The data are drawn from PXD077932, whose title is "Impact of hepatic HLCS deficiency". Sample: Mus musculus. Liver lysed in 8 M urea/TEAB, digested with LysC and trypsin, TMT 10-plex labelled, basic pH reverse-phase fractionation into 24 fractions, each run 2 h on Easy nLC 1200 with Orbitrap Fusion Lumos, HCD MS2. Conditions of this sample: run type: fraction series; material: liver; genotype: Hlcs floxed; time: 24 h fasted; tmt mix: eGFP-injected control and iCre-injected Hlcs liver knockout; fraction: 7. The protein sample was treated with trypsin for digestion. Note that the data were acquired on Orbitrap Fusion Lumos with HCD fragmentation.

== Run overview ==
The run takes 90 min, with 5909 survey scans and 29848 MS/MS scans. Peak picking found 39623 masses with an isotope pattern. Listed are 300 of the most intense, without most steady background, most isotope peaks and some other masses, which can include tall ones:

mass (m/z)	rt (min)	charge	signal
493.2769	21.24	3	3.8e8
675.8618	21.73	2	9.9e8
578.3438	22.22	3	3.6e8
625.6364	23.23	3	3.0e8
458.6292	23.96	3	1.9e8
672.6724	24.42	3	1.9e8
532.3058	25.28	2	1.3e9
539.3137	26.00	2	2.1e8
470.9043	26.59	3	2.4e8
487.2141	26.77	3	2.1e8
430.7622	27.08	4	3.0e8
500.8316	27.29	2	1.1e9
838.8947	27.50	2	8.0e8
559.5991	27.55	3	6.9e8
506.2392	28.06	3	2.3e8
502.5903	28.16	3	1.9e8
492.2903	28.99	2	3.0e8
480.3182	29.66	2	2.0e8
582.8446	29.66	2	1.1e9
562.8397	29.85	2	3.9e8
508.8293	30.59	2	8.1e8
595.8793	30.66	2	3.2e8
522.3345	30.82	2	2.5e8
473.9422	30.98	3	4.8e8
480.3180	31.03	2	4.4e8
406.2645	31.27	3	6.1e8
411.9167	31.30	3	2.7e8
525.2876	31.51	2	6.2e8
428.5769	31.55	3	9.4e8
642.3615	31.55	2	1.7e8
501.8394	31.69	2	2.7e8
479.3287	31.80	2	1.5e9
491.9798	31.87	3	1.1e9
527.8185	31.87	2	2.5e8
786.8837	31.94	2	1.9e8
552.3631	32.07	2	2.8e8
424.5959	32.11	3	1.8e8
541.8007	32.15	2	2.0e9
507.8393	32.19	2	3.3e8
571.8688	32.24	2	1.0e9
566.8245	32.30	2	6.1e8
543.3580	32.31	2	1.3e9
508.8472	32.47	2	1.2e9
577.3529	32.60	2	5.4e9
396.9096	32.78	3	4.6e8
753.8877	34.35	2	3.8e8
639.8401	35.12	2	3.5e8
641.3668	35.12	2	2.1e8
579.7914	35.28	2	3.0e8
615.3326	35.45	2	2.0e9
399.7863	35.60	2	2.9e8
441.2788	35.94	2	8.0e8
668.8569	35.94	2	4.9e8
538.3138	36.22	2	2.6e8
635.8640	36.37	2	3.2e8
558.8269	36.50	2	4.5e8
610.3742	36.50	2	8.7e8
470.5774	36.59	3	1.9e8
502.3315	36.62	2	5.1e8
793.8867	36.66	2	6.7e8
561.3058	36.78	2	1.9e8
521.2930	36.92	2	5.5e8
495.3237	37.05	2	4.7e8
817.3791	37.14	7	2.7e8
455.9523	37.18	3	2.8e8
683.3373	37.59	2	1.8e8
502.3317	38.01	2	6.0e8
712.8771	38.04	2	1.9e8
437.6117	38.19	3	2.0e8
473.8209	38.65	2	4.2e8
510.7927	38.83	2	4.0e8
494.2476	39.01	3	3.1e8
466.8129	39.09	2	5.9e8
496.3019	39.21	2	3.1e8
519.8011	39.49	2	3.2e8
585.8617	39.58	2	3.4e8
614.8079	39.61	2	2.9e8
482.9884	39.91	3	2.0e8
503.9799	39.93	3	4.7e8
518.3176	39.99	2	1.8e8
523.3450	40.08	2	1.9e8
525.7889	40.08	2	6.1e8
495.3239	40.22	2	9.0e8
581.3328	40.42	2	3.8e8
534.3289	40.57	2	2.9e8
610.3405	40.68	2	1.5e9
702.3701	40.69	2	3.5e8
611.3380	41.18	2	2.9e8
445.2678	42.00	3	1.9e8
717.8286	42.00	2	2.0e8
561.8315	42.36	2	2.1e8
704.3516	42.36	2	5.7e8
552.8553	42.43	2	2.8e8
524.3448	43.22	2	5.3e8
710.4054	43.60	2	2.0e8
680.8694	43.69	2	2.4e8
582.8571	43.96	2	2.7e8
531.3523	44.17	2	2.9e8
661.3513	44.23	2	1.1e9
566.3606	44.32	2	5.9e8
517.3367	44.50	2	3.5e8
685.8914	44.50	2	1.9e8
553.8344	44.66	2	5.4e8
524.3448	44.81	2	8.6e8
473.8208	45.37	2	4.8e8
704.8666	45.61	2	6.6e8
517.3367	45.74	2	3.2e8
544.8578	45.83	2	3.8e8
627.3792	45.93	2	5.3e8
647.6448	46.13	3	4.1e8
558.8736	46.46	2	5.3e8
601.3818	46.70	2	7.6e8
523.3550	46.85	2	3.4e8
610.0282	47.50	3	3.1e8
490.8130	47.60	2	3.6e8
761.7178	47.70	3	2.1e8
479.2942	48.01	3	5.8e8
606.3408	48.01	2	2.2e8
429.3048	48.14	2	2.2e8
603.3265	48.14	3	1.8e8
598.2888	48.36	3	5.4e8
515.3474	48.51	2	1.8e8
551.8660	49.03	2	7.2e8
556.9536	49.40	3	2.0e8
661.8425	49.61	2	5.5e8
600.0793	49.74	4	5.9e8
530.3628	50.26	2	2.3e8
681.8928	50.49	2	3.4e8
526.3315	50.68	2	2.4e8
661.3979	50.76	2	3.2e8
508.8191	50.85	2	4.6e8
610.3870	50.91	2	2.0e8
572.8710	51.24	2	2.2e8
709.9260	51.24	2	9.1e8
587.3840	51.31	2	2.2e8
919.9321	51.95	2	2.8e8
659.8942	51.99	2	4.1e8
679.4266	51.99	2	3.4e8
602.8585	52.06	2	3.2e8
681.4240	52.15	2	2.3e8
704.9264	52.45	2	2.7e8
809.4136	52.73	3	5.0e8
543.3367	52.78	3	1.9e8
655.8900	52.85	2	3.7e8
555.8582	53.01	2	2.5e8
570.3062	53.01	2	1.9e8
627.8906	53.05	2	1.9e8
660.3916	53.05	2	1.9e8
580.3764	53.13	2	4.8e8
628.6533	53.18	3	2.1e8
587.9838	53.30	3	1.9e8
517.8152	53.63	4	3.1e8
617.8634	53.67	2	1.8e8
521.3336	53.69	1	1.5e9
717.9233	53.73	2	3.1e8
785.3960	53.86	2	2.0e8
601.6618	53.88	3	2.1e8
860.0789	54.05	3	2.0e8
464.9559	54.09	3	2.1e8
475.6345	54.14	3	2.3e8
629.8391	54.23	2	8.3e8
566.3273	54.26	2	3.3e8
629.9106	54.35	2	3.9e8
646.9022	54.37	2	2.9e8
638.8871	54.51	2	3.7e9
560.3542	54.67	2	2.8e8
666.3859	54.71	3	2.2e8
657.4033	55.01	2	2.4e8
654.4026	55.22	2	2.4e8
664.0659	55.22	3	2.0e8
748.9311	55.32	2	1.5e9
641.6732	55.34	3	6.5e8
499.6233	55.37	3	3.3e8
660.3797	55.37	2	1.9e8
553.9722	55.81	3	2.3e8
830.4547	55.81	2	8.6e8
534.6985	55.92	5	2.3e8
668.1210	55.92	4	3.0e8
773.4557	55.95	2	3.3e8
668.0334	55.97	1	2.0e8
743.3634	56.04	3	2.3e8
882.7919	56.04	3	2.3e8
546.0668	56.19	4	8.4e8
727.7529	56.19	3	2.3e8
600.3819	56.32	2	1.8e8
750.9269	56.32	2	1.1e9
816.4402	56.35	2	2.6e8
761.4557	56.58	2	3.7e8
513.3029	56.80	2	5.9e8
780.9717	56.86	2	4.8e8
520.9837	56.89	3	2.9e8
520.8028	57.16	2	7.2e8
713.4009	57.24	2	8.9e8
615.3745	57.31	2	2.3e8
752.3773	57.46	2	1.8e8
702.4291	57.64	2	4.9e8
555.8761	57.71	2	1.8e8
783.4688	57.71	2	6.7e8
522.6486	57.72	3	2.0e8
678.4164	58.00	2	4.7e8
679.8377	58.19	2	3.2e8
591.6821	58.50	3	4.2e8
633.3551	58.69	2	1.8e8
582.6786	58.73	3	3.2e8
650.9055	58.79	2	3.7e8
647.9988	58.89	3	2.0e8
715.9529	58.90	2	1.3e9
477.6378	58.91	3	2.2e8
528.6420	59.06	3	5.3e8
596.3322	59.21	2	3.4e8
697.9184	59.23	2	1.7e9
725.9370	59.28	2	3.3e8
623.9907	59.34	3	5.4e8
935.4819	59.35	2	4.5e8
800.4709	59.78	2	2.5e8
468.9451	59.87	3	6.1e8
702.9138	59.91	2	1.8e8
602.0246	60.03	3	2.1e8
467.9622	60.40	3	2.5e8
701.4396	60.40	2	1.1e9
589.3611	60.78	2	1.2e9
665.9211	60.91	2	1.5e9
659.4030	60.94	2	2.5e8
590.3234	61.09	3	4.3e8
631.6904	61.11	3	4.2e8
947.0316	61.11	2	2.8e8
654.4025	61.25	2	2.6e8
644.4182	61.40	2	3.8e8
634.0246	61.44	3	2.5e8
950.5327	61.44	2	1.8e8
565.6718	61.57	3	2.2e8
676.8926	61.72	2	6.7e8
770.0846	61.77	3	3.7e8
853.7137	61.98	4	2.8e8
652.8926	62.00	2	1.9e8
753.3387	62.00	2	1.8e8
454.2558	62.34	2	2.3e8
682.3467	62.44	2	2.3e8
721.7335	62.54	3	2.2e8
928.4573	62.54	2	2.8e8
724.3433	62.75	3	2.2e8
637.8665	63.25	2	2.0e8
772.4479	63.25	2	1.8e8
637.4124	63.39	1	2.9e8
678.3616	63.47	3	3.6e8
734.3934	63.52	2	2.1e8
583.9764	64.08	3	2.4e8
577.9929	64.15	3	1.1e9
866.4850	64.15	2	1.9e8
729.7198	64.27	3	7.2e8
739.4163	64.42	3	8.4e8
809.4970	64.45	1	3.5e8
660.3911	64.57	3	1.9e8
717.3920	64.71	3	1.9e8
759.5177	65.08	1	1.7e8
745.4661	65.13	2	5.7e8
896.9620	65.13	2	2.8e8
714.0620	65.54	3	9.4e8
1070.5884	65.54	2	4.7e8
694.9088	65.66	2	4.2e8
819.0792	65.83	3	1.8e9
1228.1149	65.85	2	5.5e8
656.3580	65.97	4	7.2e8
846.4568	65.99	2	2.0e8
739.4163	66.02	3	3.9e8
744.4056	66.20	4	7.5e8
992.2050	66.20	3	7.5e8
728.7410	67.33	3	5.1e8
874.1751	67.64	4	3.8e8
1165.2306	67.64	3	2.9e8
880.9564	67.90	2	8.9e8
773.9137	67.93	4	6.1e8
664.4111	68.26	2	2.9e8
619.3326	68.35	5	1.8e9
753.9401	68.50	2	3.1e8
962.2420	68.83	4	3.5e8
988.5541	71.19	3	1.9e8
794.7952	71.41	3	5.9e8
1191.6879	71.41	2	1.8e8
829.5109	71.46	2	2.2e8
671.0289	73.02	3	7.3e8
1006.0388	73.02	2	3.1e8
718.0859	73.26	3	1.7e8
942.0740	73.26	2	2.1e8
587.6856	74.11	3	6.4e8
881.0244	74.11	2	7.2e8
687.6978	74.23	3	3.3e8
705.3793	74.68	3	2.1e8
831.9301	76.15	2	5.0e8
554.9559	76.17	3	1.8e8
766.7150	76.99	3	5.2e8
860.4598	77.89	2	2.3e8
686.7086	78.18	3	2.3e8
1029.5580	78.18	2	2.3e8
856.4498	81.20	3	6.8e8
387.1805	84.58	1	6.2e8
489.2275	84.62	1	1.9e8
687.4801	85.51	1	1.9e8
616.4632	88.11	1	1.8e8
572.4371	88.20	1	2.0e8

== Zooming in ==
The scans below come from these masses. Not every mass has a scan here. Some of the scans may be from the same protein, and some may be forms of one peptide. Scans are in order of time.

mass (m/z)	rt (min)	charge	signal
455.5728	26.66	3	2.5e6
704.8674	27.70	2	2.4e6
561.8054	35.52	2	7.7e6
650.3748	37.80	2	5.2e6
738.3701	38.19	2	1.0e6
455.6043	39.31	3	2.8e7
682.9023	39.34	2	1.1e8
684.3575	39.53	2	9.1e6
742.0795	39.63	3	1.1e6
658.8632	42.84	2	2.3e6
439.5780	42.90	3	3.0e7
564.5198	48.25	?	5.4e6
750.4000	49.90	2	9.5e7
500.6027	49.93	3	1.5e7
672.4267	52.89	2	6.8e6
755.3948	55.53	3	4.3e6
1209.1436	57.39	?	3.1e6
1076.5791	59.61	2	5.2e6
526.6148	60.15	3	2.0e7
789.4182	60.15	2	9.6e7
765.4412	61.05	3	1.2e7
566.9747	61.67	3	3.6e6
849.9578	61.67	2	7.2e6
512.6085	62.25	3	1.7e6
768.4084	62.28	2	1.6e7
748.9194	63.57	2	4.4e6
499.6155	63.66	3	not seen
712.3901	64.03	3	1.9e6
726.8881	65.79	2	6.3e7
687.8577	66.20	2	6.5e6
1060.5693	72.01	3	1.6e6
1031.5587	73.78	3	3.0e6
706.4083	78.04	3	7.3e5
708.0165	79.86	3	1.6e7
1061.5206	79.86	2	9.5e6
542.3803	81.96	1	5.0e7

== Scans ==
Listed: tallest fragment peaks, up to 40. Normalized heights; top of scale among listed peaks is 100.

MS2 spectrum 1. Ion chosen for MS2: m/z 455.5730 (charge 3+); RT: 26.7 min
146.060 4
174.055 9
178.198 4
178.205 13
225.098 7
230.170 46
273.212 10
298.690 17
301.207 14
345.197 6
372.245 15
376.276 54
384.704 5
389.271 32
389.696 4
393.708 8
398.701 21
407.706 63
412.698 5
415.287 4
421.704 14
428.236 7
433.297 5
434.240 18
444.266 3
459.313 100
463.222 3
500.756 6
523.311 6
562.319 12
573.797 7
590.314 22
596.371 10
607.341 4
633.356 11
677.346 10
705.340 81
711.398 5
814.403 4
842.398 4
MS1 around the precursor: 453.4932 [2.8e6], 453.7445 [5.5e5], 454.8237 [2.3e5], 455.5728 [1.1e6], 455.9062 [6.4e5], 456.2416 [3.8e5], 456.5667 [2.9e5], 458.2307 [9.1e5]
Peak identities: 376.276 [y1], 523.311 [y2], 301.207 [b1], 372.245 [b2], 590.314 [b3], 705.340 [b4], 842.398 [b5], 421.704 [b5(2+)], 459.313 [y2-64], 596.371 [y3-64], 711.398 [y4-64], 412.698 [b5-18(2+)], 273.212 [a1], 562.319 [a3], 677.346 [a4], 814.403 [a5], 434.240 [precursor-64(3+)], 230.170 [cleaved tag]
Candidate sequences:
  [TMT6plex]-AAW[Dioxidation]DHM[Oxidation]K[TMT6plex], probability 0.90
Source protein: Peroxisomal multifunctional enzyme type 2 (Hsd17b4, P51660)

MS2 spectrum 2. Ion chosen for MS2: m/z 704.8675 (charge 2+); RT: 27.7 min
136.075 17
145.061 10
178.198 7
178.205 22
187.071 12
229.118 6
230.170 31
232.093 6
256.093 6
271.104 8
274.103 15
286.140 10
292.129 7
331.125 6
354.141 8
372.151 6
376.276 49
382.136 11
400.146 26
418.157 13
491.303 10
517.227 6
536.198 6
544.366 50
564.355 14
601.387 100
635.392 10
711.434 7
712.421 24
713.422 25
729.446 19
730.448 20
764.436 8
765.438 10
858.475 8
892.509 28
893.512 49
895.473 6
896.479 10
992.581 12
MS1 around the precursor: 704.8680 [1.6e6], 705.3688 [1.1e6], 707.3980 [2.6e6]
Peak identities: 376.276 [y1], 544.366 [y3], 601.387 [y4], 729.446 [y5], 892.509 [y6], 145.061 [b2], 232.093 [b3], 418.157 [b5], 517.227 [b6], 712.421 [y5-17], 271.104 [b4-18], 400.146 [b5-18], 187.071 [int(GE)], 229.118 [int(EV)], 256.093 [int(SGE-18)], 274.103 [int(SGE)], 286.140 [int(GEV)], 292.129 [int(YQ)], 331.125 [int(GSGE)], 136.075 [imm Y], 230.170 [cleaved tag]
Candidate sequences:
  SGSGEVYQGPAK[TMT6plex], probability 0.99
Source protein: Peroxisomal multifunctional enzyme type 2 (Hsd17b4, P51660)

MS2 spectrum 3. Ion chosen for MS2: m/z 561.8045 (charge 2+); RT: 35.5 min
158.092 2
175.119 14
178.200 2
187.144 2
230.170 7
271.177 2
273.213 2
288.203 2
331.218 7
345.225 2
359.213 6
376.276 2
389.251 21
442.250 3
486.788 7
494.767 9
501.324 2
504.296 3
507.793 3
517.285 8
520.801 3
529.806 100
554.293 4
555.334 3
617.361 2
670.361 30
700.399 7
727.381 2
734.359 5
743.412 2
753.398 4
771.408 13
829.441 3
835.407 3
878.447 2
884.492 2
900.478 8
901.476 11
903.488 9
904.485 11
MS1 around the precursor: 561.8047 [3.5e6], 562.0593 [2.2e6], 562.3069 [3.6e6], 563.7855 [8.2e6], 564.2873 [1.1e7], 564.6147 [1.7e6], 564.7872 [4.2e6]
Peak identities: 175.119 [y1], 288.203 [y2], 389.251 [y3], 617.361 [y5], 359.213 [b1], 734.359 [b4], 835.407 [b5], 158.092 [y1-17], 271.177 [y2-17], 700.399 [y6-64], 442.250 [b2-64], 555.334 [b3-64], 670.361 [b4-64], 771.408 [b5-64], 884.492 [b6-64], 331.218 [a1], 529.806 [precursor-64(2+)], 230.170 [cleaved tag]
Candidate sequences:
  [TMT6plex]-EM[Oxidation]LDTIR, probability 0.99
Source protein: Molybdenum cofactor biosynthesis protein 1 (Mocs1, Q5RKZ7)

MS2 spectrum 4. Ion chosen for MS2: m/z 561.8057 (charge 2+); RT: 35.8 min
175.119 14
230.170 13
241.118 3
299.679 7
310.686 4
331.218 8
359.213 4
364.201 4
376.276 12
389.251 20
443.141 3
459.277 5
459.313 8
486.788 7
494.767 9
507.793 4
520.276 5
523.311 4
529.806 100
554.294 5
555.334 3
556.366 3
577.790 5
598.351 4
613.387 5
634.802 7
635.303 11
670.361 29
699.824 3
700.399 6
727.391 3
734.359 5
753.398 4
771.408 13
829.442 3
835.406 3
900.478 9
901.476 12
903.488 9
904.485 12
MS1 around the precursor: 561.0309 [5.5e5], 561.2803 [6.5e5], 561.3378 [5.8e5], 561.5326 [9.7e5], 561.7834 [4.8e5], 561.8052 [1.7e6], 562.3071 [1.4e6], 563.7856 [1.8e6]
Same precursor as scan 3 and at about the same time. The peaks in common include scan 3's b1, b4, b5, y1 and y3.
Peak identities: 175.119 [y1], 389.251 [y3], 359.213 [b1], 734.359 [b4], 835.406 [b5], 700.399 [y6-64], 555.334 [b3-64], 670.361 [b4-64], 771.408 [b5-64], 331.218 [a1], 529.806 [precursor-64(2+)], 230.170 [cleaved tag]
Candidate sequences:
  [TMT6plex]-EM[Oxidation]LDTIR, probability 0.90
Source protein: Molybdenum cofactor biosynthesis protein 1 (Mocs1, Q5RKZ7)

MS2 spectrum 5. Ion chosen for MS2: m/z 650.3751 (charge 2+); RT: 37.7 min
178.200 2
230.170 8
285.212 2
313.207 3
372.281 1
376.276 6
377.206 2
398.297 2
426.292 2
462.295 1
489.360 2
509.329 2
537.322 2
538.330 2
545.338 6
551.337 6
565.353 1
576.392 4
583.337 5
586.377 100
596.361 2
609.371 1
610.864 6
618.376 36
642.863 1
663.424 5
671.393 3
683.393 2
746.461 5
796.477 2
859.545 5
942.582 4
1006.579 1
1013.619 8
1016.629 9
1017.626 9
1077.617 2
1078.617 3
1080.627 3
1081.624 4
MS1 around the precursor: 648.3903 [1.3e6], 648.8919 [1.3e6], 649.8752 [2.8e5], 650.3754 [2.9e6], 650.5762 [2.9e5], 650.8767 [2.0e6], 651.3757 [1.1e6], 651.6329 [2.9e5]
Peak identities: 376.276 [y1], 489.360 [y2], 576.392 [y3], 663.424 [y4], 377.206 [b1], 746.461 [y5-64], 859.545 [y6-64], 426.292 [b2-64], 462.295 [a2], 618.376 [precursor-64(2+)], 230.170 [cleaved tag]
Candidate sequences:
  [TMT6plex]-M[Oxidation]LM[Oxidation]SSIK[TMT6plex], probability 0.90
Source protein: Inositol monophosphatase 1 (Impa1, O55023)

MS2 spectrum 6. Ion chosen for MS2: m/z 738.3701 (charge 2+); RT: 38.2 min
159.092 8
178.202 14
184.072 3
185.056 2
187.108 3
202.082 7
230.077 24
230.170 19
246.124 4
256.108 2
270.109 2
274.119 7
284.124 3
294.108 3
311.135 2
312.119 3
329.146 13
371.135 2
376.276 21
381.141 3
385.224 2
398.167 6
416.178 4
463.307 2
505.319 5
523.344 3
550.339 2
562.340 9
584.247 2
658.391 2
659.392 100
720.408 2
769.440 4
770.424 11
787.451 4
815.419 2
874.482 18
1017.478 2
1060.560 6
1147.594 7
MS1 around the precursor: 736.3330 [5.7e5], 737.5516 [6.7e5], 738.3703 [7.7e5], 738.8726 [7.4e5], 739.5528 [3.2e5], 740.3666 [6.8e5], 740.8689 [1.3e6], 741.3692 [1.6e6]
Peak identities: 376.276 [y1], 505.319 [y2], 562.340 [y3], 659.392 [y4], 787.451 [y5], 874.482 [y6], 1060.560 [y7], 1147.594 [y8], 230.077 [b2], 329.146 [b3], 416.178 [b4], 769.440 [y5-18], 770.424 [y5-17], 385.224 [y5-18(2+)], 311.135 [b3-18], 312.119 [b3-17], 398.167 [b4-18], 584.247 [b5-18], 202.082 [a2], 187.108 [int(VS)], 246.124 [int(SW-28)], 256.108 [int(SW-18)], 274.119 [int(SW)], 284.124 [int(PGE)], 159.092 [imm W], 230.170 [cleaved tag]
Candidate sequences:
  NDVSWSQPGEK[TMT6plex], probability 0.99
Source protein: Phosphatidylinositol-binding clathrin assembly protein (Picalm, Q7M6Y3)

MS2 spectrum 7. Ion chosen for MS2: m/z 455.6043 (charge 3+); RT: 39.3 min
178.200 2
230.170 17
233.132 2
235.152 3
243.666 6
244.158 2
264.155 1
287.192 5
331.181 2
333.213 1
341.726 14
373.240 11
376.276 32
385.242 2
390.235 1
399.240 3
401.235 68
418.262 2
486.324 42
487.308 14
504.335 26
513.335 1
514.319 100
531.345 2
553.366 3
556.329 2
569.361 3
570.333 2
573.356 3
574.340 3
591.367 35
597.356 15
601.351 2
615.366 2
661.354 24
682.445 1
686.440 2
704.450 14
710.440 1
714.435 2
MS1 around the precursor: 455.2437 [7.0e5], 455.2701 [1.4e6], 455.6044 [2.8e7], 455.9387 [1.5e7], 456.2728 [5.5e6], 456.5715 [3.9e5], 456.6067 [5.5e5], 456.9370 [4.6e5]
Peak identities: 376.276 [y1], 504.335 [y2], 591.367 [y3], 704.450 [y4], 287.192 [b1], 401.235 [b2], 514.319 [b3], 661.354 [b4], 487.308 [y2-17], 244.158 [y2-17(2+)], 573.356 [y3-18], 574.340 [y3-17], 686.440 [y4-18], 597.356 [b4-64], 710.440 [b5-64], 373.240 [a2], 486.324 [a3], 230.170 [cleaved tag]
Candidate sequences:
  [TMT6plex]-GNIM[Oxidation]LSQK[TMT6plex], probability 0.99
Source protein: Peroxisomal multifunctional enzyme type 2 (Hsd17b4, P51660)

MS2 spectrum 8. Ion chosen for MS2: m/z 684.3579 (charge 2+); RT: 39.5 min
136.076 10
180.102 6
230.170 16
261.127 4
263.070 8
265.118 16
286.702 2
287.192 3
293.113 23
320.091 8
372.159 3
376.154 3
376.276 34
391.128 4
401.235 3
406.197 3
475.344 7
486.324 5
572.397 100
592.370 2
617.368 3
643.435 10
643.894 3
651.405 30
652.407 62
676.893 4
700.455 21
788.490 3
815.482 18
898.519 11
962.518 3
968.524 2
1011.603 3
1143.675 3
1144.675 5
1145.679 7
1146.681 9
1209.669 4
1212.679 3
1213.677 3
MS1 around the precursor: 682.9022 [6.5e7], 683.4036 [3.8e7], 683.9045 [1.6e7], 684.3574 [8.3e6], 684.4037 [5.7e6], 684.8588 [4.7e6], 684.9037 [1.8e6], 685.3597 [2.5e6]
Peak identities: 376.276 [y1], 475.344 [y2], 572.397 [y3], 643.435 [y4], 700.455 [y5], 815.482 [y6], 962.518 [y7], 293.113 [b2], 406.197 [b3], 898.519 [y7-64], 1011.603 [y8-64], 265.118 [a2], 261.127 [int(IM[Oxidation])], 263.070 [int(M[Oxidation]D)], 320.091 [int(M[Oxidation]DG)], 376.154 [int(IM[Oxidation]D)], 391.128 [int(M[Oxidation]DGA)], 136.076 [imm Y], 230.170 [cleaved tag]
Candidate sequences:
  YEIM[Oxidation]DGAPVK[TMT6plex], probability 0.99
Source protein: Vacuolar protein sorting-associated protein 26A (Vps26a, P40336)

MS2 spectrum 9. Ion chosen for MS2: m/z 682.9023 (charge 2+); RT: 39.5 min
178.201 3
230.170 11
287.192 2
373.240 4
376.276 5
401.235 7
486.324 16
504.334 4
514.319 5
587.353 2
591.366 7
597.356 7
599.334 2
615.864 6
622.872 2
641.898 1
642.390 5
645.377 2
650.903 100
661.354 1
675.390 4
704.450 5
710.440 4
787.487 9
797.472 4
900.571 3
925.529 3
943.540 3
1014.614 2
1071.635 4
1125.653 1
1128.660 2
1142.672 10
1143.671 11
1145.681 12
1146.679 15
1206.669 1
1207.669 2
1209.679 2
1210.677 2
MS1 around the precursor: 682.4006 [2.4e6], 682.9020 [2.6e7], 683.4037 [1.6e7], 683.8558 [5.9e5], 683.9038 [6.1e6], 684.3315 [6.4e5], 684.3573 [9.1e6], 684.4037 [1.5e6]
The same neutral mass as scan 7, in a different charge state and at about the same time. Recurring here: that scan's b1, b2, b3, b4, y1, y2, y3 and y4.
Peak identities: 376.276 [y1], 504.334 [y2], 591.366 [y3], 704.450 [y4], 287.192 [b1], 401.235 [b2], 514.319 [b3], 661.354 [b4], 787.487 [y5-64], 900.571 [y6-64], 1014.614 [y7-64], 597.356 [b4-64], 710.440 [b5-64], 797.472 [b6-64], 925.529 [b7-64], 373.240 [a2], 486.324 [a3], 650.903 [precursor-64(2+)], 230.170 [cleaved tag]
Candidate sequences:
  [TMT6plex]-GNIM[Oxidation]LSQK[TMT6plex], probability 0.99
Source protein: Peroxisomal multifunctional enzyme type 2 (Hsd17b4, P51660)

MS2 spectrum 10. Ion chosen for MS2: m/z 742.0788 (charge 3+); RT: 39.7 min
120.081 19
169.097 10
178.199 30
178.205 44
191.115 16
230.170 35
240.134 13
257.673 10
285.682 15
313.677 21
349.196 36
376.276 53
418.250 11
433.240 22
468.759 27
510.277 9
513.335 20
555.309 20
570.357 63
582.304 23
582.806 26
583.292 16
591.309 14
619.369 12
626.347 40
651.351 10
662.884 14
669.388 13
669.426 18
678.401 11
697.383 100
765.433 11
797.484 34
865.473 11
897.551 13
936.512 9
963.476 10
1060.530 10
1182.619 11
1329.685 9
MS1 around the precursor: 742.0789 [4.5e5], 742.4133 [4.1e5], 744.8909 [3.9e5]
Peak identities: 376.276 [y1], 513.335 [y2], 570.357 [y3], 285.682 [y3(2+)], 669.426 [y4], 797.484 [y6], 418.250 [b2], 555.309 [b3], 626.347 [b4], 313.677 [b4(2+)], 697.383 [b5], 349.196 [b5(2+)], 865.473 [b7], 433.240 [b7(2+)], 936.512 [b8], 468.759 [b8(2+)], 591.309 [b11(2+)], 510.277 [b9-18(2+)], 582.304 [b11-18(2+)], 669.388 [a5], 169.097 [int(AP)], 240.134 [int(AAP)], 120.081 [imm F], 230.170 [cleaved tag], 582.806 [b11-18(2+)+i]
Candidate sequences:
  [TMT6plex]-TSHAAPAATSGFVGAVGHK[TMT6plex], probability 0.99
Source protein: Peroxisomal multifunctional enzyme type 2 (Hsd17b4, P51660)

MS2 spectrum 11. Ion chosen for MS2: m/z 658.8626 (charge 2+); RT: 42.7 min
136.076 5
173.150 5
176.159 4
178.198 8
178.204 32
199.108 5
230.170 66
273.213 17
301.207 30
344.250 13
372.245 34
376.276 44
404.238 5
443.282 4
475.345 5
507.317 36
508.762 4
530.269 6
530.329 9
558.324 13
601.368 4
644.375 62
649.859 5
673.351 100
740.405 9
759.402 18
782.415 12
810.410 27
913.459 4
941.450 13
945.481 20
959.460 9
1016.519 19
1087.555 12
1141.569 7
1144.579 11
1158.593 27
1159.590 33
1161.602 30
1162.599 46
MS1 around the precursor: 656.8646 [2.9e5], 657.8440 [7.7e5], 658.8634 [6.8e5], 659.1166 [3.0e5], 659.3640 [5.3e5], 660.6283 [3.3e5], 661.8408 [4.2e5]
Relative to scan 1, the neutral mass is about 47.99 Da lighter. The peaks in common include scan 1's b1, b2 and y1.
Peak identities: 376.276 [y1], 507.317 [y2], 644.375 [y3], 759.402 [y4], 945.481 [y5], 1016.519 [y6], 508.762 [y6(2+)], 301.207 [b1], 372.245 [b2], 558.324 [b3], 673.351 [b4], 810.410 [b5], 941.450 [b6], 273.213 [a1], 344.250 [a2], 530.329 [a3], 782.415 [a5], 913.459 [a6], 649.859 [precursor-18(2+)], 230.170 [cleaved tag]
Candidate sequences:
  [TMT6plex]-AAWDHMK[TMT6plex], probability 0.99
Source protein: Peroxisomal multifunctional enzyme type 2 (Hsd17b4, P51660)

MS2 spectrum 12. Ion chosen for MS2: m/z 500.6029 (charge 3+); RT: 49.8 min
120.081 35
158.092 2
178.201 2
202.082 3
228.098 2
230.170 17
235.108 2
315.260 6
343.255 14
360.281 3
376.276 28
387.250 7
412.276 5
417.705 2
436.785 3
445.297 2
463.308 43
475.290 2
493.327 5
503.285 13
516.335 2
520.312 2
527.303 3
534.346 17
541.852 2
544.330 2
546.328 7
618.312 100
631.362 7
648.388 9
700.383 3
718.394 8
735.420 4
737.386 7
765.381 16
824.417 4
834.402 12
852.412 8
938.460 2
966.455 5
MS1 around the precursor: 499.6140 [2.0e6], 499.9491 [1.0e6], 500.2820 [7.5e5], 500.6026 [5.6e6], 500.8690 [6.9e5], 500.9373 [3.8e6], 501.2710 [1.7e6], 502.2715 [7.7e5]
Peak identities: 376.276 [y1], 463.308 [y2], 534.346 [y3], 648.388 [y4], 735.420 [y5], 343.255 [b1], 503.285 [b2], 618.312 [b3], 765.381 [b4], 852.412 [b5], 966.455 [b6], 445.297 [y2-18], 516.335 [y3-18], 631.362 [y4-17], 718.394 [y5-17], 834.402 [b5-18], 315.260 [a1], 475.290 [a2], 737.386 [a4], 824.417 [a5], 938.460 [a6], 202.082 [int(SN)], 235.108 [int(FS)], 120.081 [imm F], 230.170 [cleaved tag]
Candidate sequences:
  [TMT6plex]-IC[Carbamidomethyl]DFSNASK[TMT6plex], probability 0.99
Source protein: Peroxisomal multifunctional enzyme type 2 (Hsd17b4, P51660)

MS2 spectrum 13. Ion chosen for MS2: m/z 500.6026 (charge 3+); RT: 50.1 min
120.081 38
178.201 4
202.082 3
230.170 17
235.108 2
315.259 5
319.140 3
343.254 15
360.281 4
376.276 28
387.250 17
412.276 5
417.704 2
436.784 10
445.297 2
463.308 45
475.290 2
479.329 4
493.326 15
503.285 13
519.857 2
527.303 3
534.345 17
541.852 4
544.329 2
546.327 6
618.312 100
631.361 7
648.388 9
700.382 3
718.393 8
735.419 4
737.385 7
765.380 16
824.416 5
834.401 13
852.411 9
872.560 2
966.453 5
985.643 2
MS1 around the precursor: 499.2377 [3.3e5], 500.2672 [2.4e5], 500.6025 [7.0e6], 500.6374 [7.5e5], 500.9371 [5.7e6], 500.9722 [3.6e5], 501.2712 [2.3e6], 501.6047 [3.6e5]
Same precursor as scan 12 and at about the same time. The peaks in common include that scan's b4, b5, b6, y1, y2, y3, y4 and y5.
Peak identities: 376.276 [y1], 463.308 [y2], 534.345 [y3], 648.388 [y4], 735.419 [y5], 343.254 [b1], 503.285 [b2], 618.312 [b3], 765.380 [b4], 852.411 [b5], 966.453 [b6], 445.297 [y2-18], 631.361 [y4-17], 718.393 [y5-17], 834.401 [b5-18], 315.259 [a1], 475.290 [a2], 737.385 [a4], 824.416 [a5], 202.082 [int(SN)], 235.108 [int(FS)], 120.081 [imm F], 230.170 [cleaved tag]
Candidate sequences:
  [TMT6plex]-IC[Carbamidomethyl]DFSNASK[TMT6plex], probability 0.99
Source protein: Peroxisomal multifunctional enzyme type 2 (Hsd17b4, P51660)

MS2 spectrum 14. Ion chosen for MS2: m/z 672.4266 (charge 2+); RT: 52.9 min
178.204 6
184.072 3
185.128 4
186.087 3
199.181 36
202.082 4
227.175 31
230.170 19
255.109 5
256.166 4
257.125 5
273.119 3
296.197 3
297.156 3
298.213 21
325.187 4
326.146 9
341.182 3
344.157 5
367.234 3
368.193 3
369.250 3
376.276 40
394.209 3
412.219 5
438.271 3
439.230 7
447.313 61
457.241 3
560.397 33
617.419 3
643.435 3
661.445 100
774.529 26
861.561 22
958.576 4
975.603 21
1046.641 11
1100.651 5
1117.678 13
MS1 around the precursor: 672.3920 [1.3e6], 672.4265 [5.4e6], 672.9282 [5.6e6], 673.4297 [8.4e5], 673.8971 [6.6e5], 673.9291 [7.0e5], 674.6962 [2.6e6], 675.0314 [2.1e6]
Peak identities: 376.276 [y1], 447.313 [y2], 560.397 [y3], 661.445 [y4], 774.529 [y5], 861.561 [y6], 975.603 [y7], 1046.641 [y8], 1117.678 [y9], 227.175 [b2], 298.213 [b3], 369.250 [b4], 643.435 [y4-18], 958.576 [y7-17], 1100.651 [y9-17], 199.181 [a2], 184.072 [int(NS-18)], 185.128 [int(IA)], 186.087 [int(AN)], 202.082 [int(NS)], 255.109 [int(ANS-18)], 256.166 [int(IAA)], 257.125 [int(AAN)], 273.119 [int(ANS)], 344.157 [int(AANS)], 230.170 [cleaved tag]
Candidate sequences:
  IIAANSITLAK[TMT6plex], probability 0.99
Source protein: Inositol monophosphatase 1 (Impa1, O55023)

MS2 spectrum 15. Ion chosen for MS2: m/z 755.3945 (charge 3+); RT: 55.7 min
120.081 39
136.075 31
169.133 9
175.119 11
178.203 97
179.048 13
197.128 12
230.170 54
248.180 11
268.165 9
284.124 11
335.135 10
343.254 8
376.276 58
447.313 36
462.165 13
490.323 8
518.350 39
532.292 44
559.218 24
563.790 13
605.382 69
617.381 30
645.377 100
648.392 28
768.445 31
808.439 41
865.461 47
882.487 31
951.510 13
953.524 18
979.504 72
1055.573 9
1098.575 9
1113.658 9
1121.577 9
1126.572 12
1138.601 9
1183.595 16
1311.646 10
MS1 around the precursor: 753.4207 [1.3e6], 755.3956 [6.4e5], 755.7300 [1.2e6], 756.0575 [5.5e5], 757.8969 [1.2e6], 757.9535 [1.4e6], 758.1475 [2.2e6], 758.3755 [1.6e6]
Peak identities: 376.276 [y1], 447.313 [y2], 518.350 [y3], 605.382 [y4], 768.445 [y5], 882.487 [y6], 953.524 [y7], 1138.601 [y9], 532.292 [b4], 645.377 [b5], 808.439 [b6], 865.461 [b7], 979.504 [b8], 1126.572 [b9], 1183.595 [b10], 1311.646 [b11], 1121.577 [y9-17], 617.381 [a5], 951.510 [a8], 1098.575 [a9], 335.135 [int(YGN)], 120.081 [imm F], 136.075 [imm Y], 230.170 [cleaved tag]
Candidate sequences:
  [TMT6plex]-SASGIYGNFGQANYSAAK[TMT6plex], probability 0.99
Source protein: Peroxisomal multifunctional enzyme type 2 (Hsd17b4, P51660)

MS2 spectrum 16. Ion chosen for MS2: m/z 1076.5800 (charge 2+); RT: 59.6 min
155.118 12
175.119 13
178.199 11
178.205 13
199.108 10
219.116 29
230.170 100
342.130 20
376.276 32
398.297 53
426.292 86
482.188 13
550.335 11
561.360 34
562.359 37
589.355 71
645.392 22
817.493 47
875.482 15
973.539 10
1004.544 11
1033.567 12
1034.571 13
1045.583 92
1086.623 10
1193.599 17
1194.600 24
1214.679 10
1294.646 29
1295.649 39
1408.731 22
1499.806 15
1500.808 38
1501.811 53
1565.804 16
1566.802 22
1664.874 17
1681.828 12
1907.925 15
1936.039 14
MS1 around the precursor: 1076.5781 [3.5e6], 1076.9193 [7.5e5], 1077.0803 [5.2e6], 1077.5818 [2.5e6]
Peak identities: 376.276 [y1], 562.359 [y2], 426.292 [b2], 589.355 [b3], 645.392 [y3-64], 875.482 [y5-64], 1499.806 [y11-64], 398.297 [a2], 561.360 [a3], 230.170 [cleaved tag]
Candidate sequences:
  [TMT6plex]-PVYPGQTLQTEM[Oxidation]WK[TMT6plex], probability 0.45
  [TMT6plex]-PVYP[Oxidation]GQTLQTEMWK[TMT6plex], probability 0.10
These differ only in where the modification sits.
Source protein: Peroxisomal multifunctional enzyme type 2 (Hsd17b4, P51660), if the peptide is right

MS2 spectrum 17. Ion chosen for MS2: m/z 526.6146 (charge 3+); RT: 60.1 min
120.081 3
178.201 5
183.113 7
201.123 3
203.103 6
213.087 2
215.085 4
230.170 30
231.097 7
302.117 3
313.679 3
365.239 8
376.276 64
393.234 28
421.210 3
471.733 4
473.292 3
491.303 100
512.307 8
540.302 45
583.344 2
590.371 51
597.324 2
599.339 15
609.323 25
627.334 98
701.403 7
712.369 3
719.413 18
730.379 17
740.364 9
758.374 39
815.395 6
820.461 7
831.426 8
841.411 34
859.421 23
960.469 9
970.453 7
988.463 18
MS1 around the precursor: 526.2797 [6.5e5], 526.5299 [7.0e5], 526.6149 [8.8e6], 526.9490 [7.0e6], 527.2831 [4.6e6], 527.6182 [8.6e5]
Peak identities: 376.276 [y1], 491.303 [y2], 590.371 [y3], 719.413 [y4], 820.461 [y5], 393.234 [b1], 540.302 [b2], 627.334 [b3], 758.374 [b4], 859.421 [b5], 988.463 [b6], 473.292 [y2-18], 701.403 [y4-18], 609.323 [b3-18], 740.364 [b4-18], 841.411 [b5-18], 970.453 [b6-18], 365.239 [a1], 512.307 [a2], 599.339 [a3], 730.379 [a4], 831.426 [a5], 960.469 [a6], 203.103 [int(TE-28)], 213.087 [int(TE-18)], 231.097 [int(TE)], 120.081 [imm F], 230.170 [cleaved tag]
Candidate sequences:
  [TMT6plex]-YFSMTEVDK[TMT6plex], probability 0.99
Source protein: Arginase-1 (Arg1, Q61176)

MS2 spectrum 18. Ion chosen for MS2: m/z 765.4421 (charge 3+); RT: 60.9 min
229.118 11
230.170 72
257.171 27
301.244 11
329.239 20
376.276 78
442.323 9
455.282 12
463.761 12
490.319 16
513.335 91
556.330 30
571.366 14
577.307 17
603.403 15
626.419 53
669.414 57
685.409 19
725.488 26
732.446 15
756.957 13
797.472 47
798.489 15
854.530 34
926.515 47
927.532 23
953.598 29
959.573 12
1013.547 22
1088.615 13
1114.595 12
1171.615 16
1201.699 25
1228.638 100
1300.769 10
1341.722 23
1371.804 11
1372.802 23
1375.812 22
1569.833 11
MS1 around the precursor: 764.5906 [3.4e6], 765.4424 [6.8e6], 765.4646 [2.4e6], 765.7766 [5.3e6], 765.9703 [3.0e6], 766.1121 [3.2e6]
Peak identities: 376.276 [y1], 513.335 [y2], 257.171 [y2(2+)], 626.419 [y3], 725.488 [y4], 854.530 [y5], 953.598 [y6], 455.282 [b2], 556.330 [b3], 669.414 [b4], 797.472 [b5], 926.515 [b6], 1013.547 [b7], 1114.595 [b8], 1171.615 [b9], 1228.638 [b10], 1341.722 [b11], 1569.833 [b13], 229.118 [int(VE)], 230.170 [cleaved tag]
Candidate sequences:
  [TMT6plex]-PQTIQESTGGIVEVLHK[TMT6plex], probability 0.99
Source protein: Peroxisomal multifunctional enzyme type 2 (Hsd17b4, P51660)

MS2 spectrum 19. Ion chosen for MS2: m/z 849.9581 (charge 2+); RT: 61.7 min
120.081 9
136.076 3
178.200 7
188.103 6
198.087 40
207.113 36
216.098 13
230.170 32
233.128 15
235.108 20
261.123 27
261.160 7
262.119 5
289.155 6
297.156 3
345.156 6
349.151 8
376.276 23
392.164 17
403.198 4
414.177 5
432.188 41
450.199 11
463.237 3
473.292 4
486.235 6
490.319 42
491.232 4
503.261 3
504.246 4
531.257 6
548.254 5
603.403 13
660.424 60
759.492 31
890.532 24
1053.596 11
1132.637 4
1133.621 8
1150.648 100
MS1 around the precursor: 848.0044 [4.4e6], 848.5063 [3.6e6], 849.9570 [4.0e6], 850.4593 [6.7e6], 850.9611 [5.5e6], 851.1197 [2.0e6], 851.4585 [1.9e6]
Peak identities: 376.276 [y1], 490.319 [y2], 603.403 [y3], 660.424 [y4], 759.492 [y5], 890.532 [y6], 1053.596 [y7], 1150.648 [y8], 235.108 [b2], 349.151 [b3], 450.199 [b4], 473.292 [y2-17], 1133.621 [y8-17], 432.188 [b4-18], 531.257 [b5-18], 207.113 [a2], 188.103 [int(NT-28)], 198.087 [int(NT-18)], 216.098 [int(NT)], 233.128 [int(PY-28)], 261.123 [int(PY)], 262.119 [int(FN)], 392.164 [int(PYM)], 491.232 [int(VPYM)], 548.254 [int(PYMVG)], 120.081 [imm F], 136.076 [imm Y], 230.170 [cleaved tag]
Candidate sequences:
  SFNTVPYMVGINK[TMT6plex], probability 0.99
Source protein: Liver carboxylesterase 1 (Ces1, Q8VCC2)

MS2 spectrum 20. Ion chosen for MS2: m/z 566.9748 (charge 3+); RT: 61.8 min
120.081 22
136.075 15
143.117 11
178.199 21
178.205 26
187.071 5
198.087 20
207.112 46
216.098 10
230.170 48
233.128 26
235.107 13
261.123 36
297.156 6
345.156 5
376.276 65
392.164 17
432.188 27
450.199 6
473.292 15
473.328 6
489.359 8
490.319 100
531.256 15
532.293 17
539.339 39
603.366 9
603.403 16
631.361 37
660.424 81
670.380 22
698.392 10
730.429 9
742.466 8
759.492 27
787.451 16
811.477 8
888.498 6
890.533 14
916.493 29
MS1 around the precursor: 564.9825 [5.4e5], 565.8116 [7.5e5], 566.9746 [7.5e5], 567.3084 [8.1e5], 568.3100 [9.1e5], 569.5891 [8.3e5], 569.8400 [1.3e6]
The same neutral mass as scan 19, in a different charge state and at about the same time. The peaks in common include scan 19's b2, b4, y1, y2, y3, y4, y5 and y6.
Peak identities: 376.276 [y1], 490.319 [y2], 603.403 [y3], 660.424 [y4], 759.492 [y5], 890.533 [y6], 235.107 [b2], 450.199 [b4], 473.292 [y2-17], 742.466 [y5-17], 432.188 [b4-18], 531.256 [b5-18], 207.112 [a2], 198.087 [int(NT-18)], 216.098 [int(NT)], 233.128 [int(PY-28)], 261.123 [int(PY)], 392.164 [int(PYM)], 120.081 [imm F], 136.075 [imm Y], 230.170 [cleaved tag]
Candidate sequences:
  SFNTVPYMVGINK[TMT6plex], probability 0.99
Source protein: Liver carboxylesterase 1 (Ces1, Q8VCC2)

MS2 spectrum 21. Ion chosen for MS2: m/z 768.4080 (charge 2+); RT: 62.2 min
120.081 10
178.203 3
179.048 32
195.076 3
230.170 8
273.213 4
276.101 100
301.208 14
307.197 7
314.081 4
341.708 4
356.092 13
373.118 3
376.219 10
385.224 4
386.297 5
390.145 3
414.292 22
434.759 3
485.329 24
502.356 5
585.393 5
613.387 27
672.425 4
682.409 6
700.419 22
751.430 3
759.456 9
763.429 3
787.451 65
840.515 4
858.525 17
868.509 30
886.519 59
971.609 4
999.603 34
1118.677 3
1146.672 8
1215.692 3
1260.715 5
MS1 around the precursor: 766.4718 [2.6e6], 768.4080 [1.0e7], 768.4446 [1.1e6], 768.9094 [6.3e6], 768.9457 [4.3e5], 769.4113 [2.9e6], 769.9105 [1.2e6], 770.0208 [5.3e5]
Peak identities: 179.048 [y1], 276.101 [y2], 390.145 [y3], 301.208 [b1], 414.292 [b2], 485.329 [b3], 613.387 [b4], 700.419 [b5], 787.451 [b6], 886.519 [b7], 999.603 [b8], 1146.672 [b9], 1260.715 [b10], 373.118 [y3-17], 682.409 [b5-18], 868.509 [b7-18], 273.213 [a1], 386.297 [a2], 585.393 [a4], 672.425 [a5], 759.456 [a6], 858.525 [a7], 971.609 [a8], 1118.677 [a9], 120.081 [imm F], 230.170 [cleaved tag]
Candidate sequences:
  [TMT6plex]-AIAQSSVIFNPC[Carbamidomethyl], probability 0.99
Source protein: Liver carboxylesterase 1 (Ces1, Q8VCC2)

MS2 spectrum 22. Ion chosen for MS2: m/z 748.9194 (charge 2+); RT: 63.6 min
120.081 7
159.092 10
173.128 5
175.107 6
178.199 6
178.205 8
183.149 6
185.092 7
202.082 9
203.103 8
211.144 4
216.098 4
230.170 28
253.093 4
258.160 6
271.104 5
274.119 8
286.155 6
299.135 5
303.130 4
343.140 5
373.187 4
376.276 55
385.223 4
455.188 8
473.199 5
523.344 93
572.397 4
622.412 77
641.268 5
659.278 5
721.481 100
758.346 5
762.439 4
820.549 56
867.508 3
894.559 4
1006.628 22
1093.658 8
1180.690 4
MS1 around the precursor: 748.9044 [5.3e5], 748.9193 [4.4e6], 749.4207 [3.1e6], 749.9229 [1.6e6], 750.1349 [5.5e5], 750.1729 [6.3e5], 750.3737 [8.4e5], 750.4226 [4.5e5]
Peak identities: 376.276 [y1], 523.344 [y2], 622.412 [y3], 721.481 [y4], 820.549 [y5], 1006.628 [y6], 1093.658 [y7], 1180.690 [y8], 203.103 [b2], 185.092 [b2-18], 299.135 [b3-18], 473.199 [b5-18], 659.278 [b6-18], 758.346 [b7-18], 175.107 [a2], 202.082 [int(NS)], 216.098 [int(TN)], 258.160 [int(WV-28)], 274.119 [int(SW)], 286.155 [int(WV)], 303.130 [int(TNS)], 373.187 [int(SWV)], 385.223 [int(WVV)], 120.081 [imm F], 159.092 [imm W], 230.170 [cleaved tag]
Candidate sequences:
  TTNSSWVVVFK[TMT6plex], probability 0.99
Source protein: Phosphatidylinositol-binding clathrin assembly protein (Picalm, Q7M6Y3)

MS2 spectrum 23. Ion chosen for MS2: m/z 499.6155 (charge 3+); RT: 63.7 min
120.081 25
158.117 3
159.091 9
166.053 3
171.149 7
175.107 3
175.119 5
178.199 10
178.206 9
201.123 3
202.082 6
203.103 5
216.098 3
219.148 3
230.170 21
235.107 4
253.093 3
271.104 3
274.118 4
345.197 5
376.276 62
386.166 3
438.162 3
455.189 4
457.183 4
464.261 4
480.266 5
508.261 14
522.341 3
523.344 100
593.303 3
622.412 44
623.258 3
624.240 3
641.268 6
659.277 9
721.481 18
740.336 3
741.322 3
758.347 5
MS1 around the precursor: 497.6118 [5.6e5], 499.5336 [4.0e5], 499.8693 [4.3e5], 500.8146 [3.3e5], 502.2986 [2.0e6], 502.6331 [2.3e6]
The same neutral mass as scan 22, in a different charge state and at about the same time. Shared peaks include scan 22's b2, y1, y2, y3 and y4.
Peak identities: 376.276 [y1], 523.344 [y2], 622.412 [y3], 721.481 [y4], 203.103 [b2], 386.166 [b4-18], 659.277 [b6-18], 758.347 [b7-18], 175.107 [a2], 202.082 [int(NS)], 216.098 [int(TN)], 274.118 [int(SW)], 120.081 [imm F], 159.091 [imm W], 230.170 [cleaved tag]
Candidate sequences:
  TTNSSWVVVFK[TMT6plex], probability 0.99
Source protein: Phosphatidylinositol-binding clathrin assembly protein (Picalm, Q7M6Y3)

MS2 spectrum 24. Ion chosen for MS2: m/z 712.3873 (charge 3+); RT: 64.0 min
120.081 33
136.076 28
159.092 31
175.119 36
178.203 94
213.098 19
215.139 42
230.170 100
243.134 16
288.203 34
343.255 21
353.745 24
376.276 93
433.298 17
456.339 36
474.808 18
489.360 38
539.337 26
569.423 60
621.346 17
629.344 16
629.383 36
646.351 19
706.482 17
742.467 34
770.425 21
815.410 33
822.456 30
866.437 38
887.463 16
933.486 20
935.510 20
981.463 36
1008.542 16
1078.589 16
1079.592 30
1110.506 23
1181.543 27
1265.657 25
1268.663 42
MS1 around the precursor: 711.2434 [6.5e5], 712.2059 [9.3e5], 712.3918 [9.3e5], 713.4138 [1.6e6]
Peak identities: 376.276 [y1], 433.298 [y2], 770.425 [y5], 933.486 [y6], 629.383 [b5], 742.467 [b6], 136.076 [imm Y], 230.170 [cleaved tag]
Candidate sequences:
  [TMT6plex]-GSGVVIVM[Oxidation]DVYSYSGK[TMT6plex], probability 0.90
Source protein: Peroxisomal multifunctional enzyme type 2 (Hsd17b4, P51660)

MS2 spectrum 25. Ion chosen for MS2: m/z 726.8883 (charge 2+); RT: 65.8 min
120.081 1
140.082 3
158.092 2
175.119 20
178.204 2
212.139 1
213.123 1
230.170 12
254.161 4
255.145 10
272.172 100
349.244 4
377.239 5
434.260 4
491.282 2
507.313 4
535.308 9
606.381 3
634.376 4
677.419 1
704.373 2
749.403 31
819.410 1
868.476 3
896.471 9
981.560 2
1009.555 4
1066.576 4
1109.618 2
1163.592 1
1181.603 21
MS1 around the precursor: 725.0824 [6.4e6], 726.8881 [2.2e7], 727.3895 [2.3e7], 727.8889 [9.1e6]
Peak identities: 175.119 [y1], 272.172 [y2], 704.373 [y6], 377.239 [b1], 434.260 [b2], 535.308 [b3], 634.376 [b4], 749.403 [b5], 896.471 [b6], 1009.555 [b7], 1066.576 [b8], 1181.603 [b9], 158.092 [y1-17], 254.161 [y2-18], 255.145 [y2-17], 1163.592 [b9-18], 349.244 [a1], 507.313 [a3], 606.381 [a4], 868.476 [a6], 981.560 [a7], 120.081 [imm F], 230.170 [cleaved tag]
Candidate sequences:
  [TMT6plex]-FGTVDFLGDPR, probability 0.99
Source protein: Liver carboxylesterase 1 (Ces1, Q8VCC2)

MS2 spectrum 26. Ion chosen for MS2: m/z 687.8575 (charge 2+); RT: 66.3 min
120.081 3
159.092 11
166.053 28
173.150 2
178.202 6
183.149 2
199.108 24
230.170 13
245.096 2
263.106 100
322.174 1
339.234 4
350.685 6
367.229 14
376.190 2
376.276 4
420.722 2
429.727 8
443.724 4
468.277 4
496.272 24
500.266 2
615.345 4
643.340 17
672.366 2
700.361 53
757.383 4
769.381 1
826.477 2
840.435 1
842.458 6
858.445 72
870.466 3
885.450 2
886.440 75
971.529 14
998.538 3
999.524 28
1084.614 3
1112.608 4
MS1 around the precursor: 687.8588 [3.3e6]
Peak identities: 166.053 [y1], 263.106 [y2], 376.190 [y3], 367.229 [b1], 496.272 [b2], 643.340 [b3], 700.361 [b4], 350.685 [b4(2+)], 886.440 [b5], 443.724 [b5(2+)], 999.524 [b6], 500.266 [b6(2+)], 1112.608 [b7], 199.108 [y2-64], 245.096 [y2-18], 339.234 [a1], 468.277 [a2], 615.345 [a3], 672.366 [a4], 858.445 [a5], 971.529 [a6], 1084.614 [a7], 120.081 [imm F], 159.092 [imm W], 230.170 [cleaved tag]
Candidate sequences:
  [TMT6plex]-HEFGWIIPM[Oxidation], probability 0.98
Source protein: Liver carboxylesterase 1 (Ces1, Q8VCC2)

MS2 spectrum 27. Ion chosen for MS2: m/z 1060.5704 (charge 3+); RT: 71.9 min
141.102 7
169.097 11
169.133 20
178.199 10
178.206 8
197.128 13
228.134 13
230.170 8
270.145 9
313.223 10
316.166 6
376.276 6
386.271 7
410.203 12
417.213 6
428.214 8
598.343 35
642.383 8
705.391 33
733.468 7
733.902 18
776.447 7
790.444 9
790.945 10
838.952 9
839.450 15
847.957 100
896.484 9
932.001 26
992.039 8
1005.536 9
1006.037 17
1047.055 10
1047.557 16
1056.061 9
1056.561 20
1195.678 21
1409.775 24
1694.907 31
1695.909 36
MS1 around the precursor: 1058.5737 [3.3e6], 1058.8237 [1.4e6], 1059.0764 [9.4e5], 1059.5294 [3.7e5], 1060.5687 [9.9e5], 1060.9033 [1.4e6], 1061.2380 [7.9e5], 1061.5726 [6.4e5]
Peak identities: 642.383 [y7], 386.271 [b1], 733.468 [b4], 1195.678 [b8], 598.343 [b8(2+)], 1409.775 [b10], 705.391 [b10(2+)], 733.902 [b11(2+)], 790.444 [b12(2+)], 1694.907 [b13], 847.957 [b13(2+)], 896.484 [b14(2+)], 932.001 [b15(2+)], 1005.536 [b16(2+)], 1056.061 [b17(2+)], 1695.909 [y18-18], 838.952 [b13-18(2+)], 839.450 [b13-17(2+)], 1047.055 [b17-18(2+)], 1047.557 [b17-17(2+)], 141.102 [int(PA-28)], 169.097 [int(PA)], 169.133 [int(PV-28)], 197.128 [int(PV)], 228.134 [int(LGG)], 270.145 [int(TPA)], 316.166 [int(PAF)], 417.213 [int(PAFT)], 428.214 [int(PATGT)], 230.170 [cleaved tag], 790.945 [b12(2+)+i], 1006.037 [b16(2+)+i], 1056.561 [b17(2+)+i]
Candidate sequences:
  [TMT6plex]-RPIHLSFDVDGLDPAFTPATGTPVLGGLS, probability 0.90
Source protein: Arginase-1 (Arg1, Q61176)

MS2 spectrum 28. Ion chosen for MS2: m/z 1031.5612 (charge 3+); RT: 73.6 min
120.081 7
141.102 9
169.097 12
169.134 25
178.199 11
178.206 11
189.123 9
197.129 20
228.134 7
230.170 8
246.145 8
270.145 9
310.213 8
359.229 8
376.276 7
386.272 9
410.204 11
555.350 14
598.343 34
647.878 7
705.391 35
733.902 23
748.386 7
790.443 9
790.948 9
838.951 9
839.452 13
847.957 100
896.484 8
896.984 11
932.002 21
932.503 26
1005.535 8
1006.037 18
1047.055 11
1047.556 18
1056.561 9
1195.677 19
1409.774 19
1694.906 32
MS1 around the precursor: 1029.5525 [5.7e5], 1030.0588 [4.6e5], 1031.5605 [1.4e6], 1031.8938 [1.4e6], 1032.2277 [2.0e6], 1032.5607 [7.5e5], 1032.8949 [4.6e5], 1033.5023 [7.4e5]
Against scan 27, this peptide measures about 87.03 Da lighter. Recurring here: that scan's b10(2+), b11(2+), b12(2+), b13, b13(2+), b14(2+), b15(2+) and b16(2+). Shifted by that mass: scan 27's y7 to 555.350 (y6 here).
Peak identities: 189.123 [y2], 246.145 [y3], 359.229 [y4], 555.350 [y6], 386.272 [b1], 1195.677 [b8], 598.343 [b8(2+)], 647.878 [b9(2+)], 1409.774 [b10], 705.391 [b10(2+)], 733.902 [b11(2+)], 790.443 [b12(2+)], 1694.906 [b13], 847.957 [b13(2+)], 896.484 [b14(2+)], 932.002 [b15(2+)], 1005.535 [b16(2+)], 228.134 [y3-18], 838.951 [b13-18(2+)], 1047.055 [b17-18(2+)], 1047.556 [b17-17(2+)], 141.102 [int(PA-28)], 169.097 [int(PA)], 169.134 [int(PV-28)], 197.129 [int(PV)], 270.145 [int(TPA)], 310.213 [int(PVL)], 120.081 [imm F], 230.170 [cleaved tag], 790.948 [b12(2+)+i], 839.452 [b13-18(2+)+i], 896.984 [b14(2+)+i], 932.503 [b15(2+)+i], 1006.037 [b16(2+)+i]
Candidate sequences:
  [TMT6plex]-RPIHLSFDVDGLDPAFTPATGTPVLGGL, probability 0.99
Source protein: Arginase-1 (Arg1, Q61176)

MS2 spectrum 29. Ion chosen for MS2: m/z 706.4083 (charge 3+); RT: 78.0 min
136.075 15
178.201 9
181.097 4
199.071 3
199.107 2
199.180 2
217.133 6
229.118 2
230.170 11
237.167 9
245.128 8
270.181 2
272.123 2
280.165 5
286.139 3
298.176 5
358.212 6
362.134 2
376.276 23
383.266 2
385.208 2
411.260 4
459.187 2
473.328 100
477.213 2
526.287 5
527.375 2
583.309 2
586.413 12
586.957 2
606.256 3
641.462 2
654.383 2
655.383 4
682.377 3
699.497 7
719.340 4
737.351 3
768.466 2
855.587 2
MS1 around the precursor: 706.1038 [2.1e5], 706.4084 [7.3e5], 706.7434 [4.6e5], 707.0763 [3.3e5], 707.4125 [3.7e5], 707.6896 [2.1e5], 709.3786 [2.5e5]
Peak identities: 376.276 [y1], 473.328 [y2], 237.167 [y2(2+)], 586.413 [y3], 699.497 [y4], 855.587 [y6], 737.351 [b6], 199.071 [b2-18], 362.134 [b3-18], 459.187 [b4-18], 606.256 [b5-18], 719.340 [b6-18], 181.097 [int(PT-18)], 199.107 [int(PT)], 217.133 [int(PF-28)], 229.118 [int(ID)], 245.128 [int(PF)], 270.181 [int(GVL)], 272.123 [int(DGV)], 280.165 [int(PTV-18)], 286.139 [int(IDG)], 298.176 [int(PTV)], 358.212 [int(PFL)], 383.266 [int(GVLL)], 385.208 [int(VIDG)], 411.260 [int(LPTV)], 526.287 [int(PTVID)], 583.309 [int(PTVIDG)], 655.383 [int(PFLPTV)], 136.075 [imm Y], 230.170 [cleaved tag]
Candidate sequences:
  ESYPFLPTVIDGVLLPK[TMT6plex], probability 0.90
Source protein: Liver carboxylesterase 1 (Ces1, Q8VCC2)

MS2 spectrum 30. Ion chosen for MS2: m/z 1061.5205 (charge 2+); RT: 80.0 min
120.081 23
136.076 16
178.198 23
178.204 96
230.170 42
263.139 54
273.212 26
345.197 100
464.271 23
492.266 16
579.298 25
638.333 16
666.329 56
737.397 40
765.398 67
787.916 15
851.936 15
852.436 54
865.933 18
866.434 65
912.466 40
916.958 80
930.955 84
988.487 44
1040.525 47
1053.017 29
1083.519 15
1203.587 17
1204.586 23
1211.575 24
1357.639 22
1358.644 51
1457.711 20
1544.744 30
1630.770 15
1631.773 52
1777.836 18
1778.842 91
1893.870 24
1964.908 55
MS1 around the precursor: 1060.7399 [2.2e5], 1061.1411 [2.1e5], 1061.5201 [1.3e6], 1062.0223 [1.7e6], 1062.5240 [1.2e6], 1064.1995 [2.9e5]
Peak identities: 263.139 [y2], 1357.639 [y10], 1630.770 [y13], 1777.836 [y14], 345.197 [b1], 492.266 [b2], 579.298 [b3], 666.329 [b4], 765.398 [b5], 912.466 [b6], 1040.525 [b7], 1203.587 [b8], 865.933 [b12(2+)], 464.271 [a2], 638.333 [a4], 120.081 [imm F], 136.076 [imm Y], 230.170 [cleaved tag], 1204.586 [b8+i]
Candidate sequences:
  [TMT6plex]-DFSSVFQYLREEEPF, probability 0.99
Source protein: 3-hydroxyisobutyrate dehydrogenase, mitochondrial (Hibadh, Q99L13)

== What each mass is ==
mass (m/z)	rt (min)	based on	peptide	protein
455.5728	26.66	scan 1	[TMT6plex]-AAW[Dioxidation]DHM[Oxidation]K[TMT6plex]	Hsd17b4
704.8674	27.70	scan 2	SGSGEVYQGPAK[TMT6plex]	Hsd17b4
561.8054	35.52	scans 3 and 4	[TMT6plex]-EM[Oxidation]LDTIR	Mocs1
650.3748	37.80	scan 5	[TMT6plex]-M[Oxidation]LM[Oxidation]SSIK[TMT6plex]	Impa1
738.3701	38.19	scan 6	NDVSWSQPGEK[TMT6plex]	Picalm
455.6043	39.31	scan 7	[TMT6plex]-GNIM[Oxidation]LSQK[TMT6plex]	Hsd17b4
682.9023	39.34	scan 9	[TMT6plex]-GNIM[Oxidation]LSQK[TMT6plex]	Hsd17b4
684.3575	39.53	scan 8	YEIM[Oxidation]DGAPVK[TMT6plex]	Vps26a
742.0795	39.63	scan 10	[TMT6plex]-TSHAAPAATSGFVGAVGHK[TMT6plex]	Hsd17b4
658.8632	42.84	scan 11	[TMT6plex]-AAWDHMK[TMT6plex]	Hsd17b4
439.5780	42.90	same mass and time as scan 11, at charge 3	[TMT6plex]-AAWDHMK[TMT6plex]	Hsd17b4
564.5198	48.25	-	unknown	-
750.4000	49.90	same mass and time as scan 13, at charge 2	[TMT6plex]-IC[Carbamidomethyl]DFSNASK[TMT6plex]	Hsd17b4
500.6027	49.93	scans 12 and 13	[TMT6plex]-IC[Carbamidomethyl]DFSNASK[TMT6plex]	Hsd17b4
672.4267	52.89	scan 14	IIAANSITLAK[TMT6plex]	Impa1
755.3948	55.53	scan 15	[TMT6plex]-SASGIYGNFGQANYSAAK[TMT6plex]	Hsd17b4
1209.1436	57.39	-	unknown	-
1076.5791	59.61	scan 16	[TMT6plex]-PVYPGQTLQTEM[Oxidation]WK[TMT6plex] (only a guess)	Hsd17b4, if the peptide is right
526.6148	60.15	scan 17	[TMT6plex]-YFSMTEVDK[TMT6plex]	Arg1
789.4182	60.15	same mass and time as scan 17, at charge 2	[TMT6plex]-YFSMTEVDK[TMT6plex]	Arg1
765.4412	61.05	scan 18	[TMT6plex]-PQTIQESTGGIVEVLHK[TMT6plex]	Hsd17b4
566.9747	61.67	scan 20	SFNTVPYMVGINK[TMT6plex]	Ces1
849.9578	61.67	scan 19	SFNTVPYMVGINK[TMT6plex]	Ces1
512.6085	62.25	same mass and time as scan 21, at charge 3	[TMT6plex]-AIAQSSVIFNPC[Carbamidomethyl]	Ces1
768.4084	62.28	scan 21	[TMT6plex]-AIAQSSVIFNPC[Carbamidomethyl]	Ces1
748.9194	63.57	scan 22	TTNSSWVVVFK[TMT6plex]	Picalm
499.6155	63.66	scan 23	TTNSSWVVVFK[TMT6plex]	Picalm
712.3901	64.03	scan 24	[TMT6plex]-GSGVVIVM[Oxidation]DVYSYSGK[TMT6plex]	Hsd17b4
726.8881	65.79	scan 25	[TMT6plex]-FGTVDFLGDPR	Ces1
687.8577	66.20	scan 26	[TMT6plex]-HEFGWIIPM[Oxidation]	Ces1
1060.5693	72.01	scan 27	[TMT6plex]-RPIHLSFDVDGLDPAFTPATGTPVLGGLS	Arg1
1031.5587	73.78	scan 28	[TMT6plex]-RPIHLSFDVDGLDPAFTPATGTPVLGGL	Arg1
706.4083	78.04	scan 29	ESYPFLPTVIDGVLLPK[TMT6plex]	Ces1
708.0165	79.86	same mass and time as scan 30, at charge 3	[TMT6plex]-DFSSVFQYLREEEPF	Hibadh
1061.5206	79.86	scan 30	[TMT6plex]-DFSSVFQYLREEEPF	Hibadh
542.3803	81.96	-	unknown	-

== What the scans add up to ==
- Scans 1, 2, 7, 9, 10, 11, 12, 13, 15, 18 and 24: 8 peptides of Peroxisomal multifunctional enzyme type 2 (Hsd17b4, P51660). These scans cover residues 133-139, 151-168, 276-301, 312-330, 435-450, 669-680 and 717-724 of its 735 residues. Scan 16 may belong here too.
- Scans 5 and 14: 2 peptides of Inositol monophosphatase 1 (Impa1, O55023). These scans cover residues 53-59 and 250-260 of its 277 residues.
- Scans 6, 22 and 23: 2 peptides of Phosphatidylinositol-binding clathrin assembly protein (Picalm, Q7M6Y3). These scans cover residues 67-77 and 560-570 of its 660 residues.
- Scans 17, 27 and 28: 3 peptides of Arginase-1 (Arg1, Q61176). These scans cover residues 197-205 and 225-253 of its 323 residues.
- Scans 19, 20, 21, 25, 26 and 29: 5 peptides of Liver carboxylesterase 1 (Ces1, Q8VCC2). These scans cover residues 243-254, 302-329 and 339-360 of its 565 residues.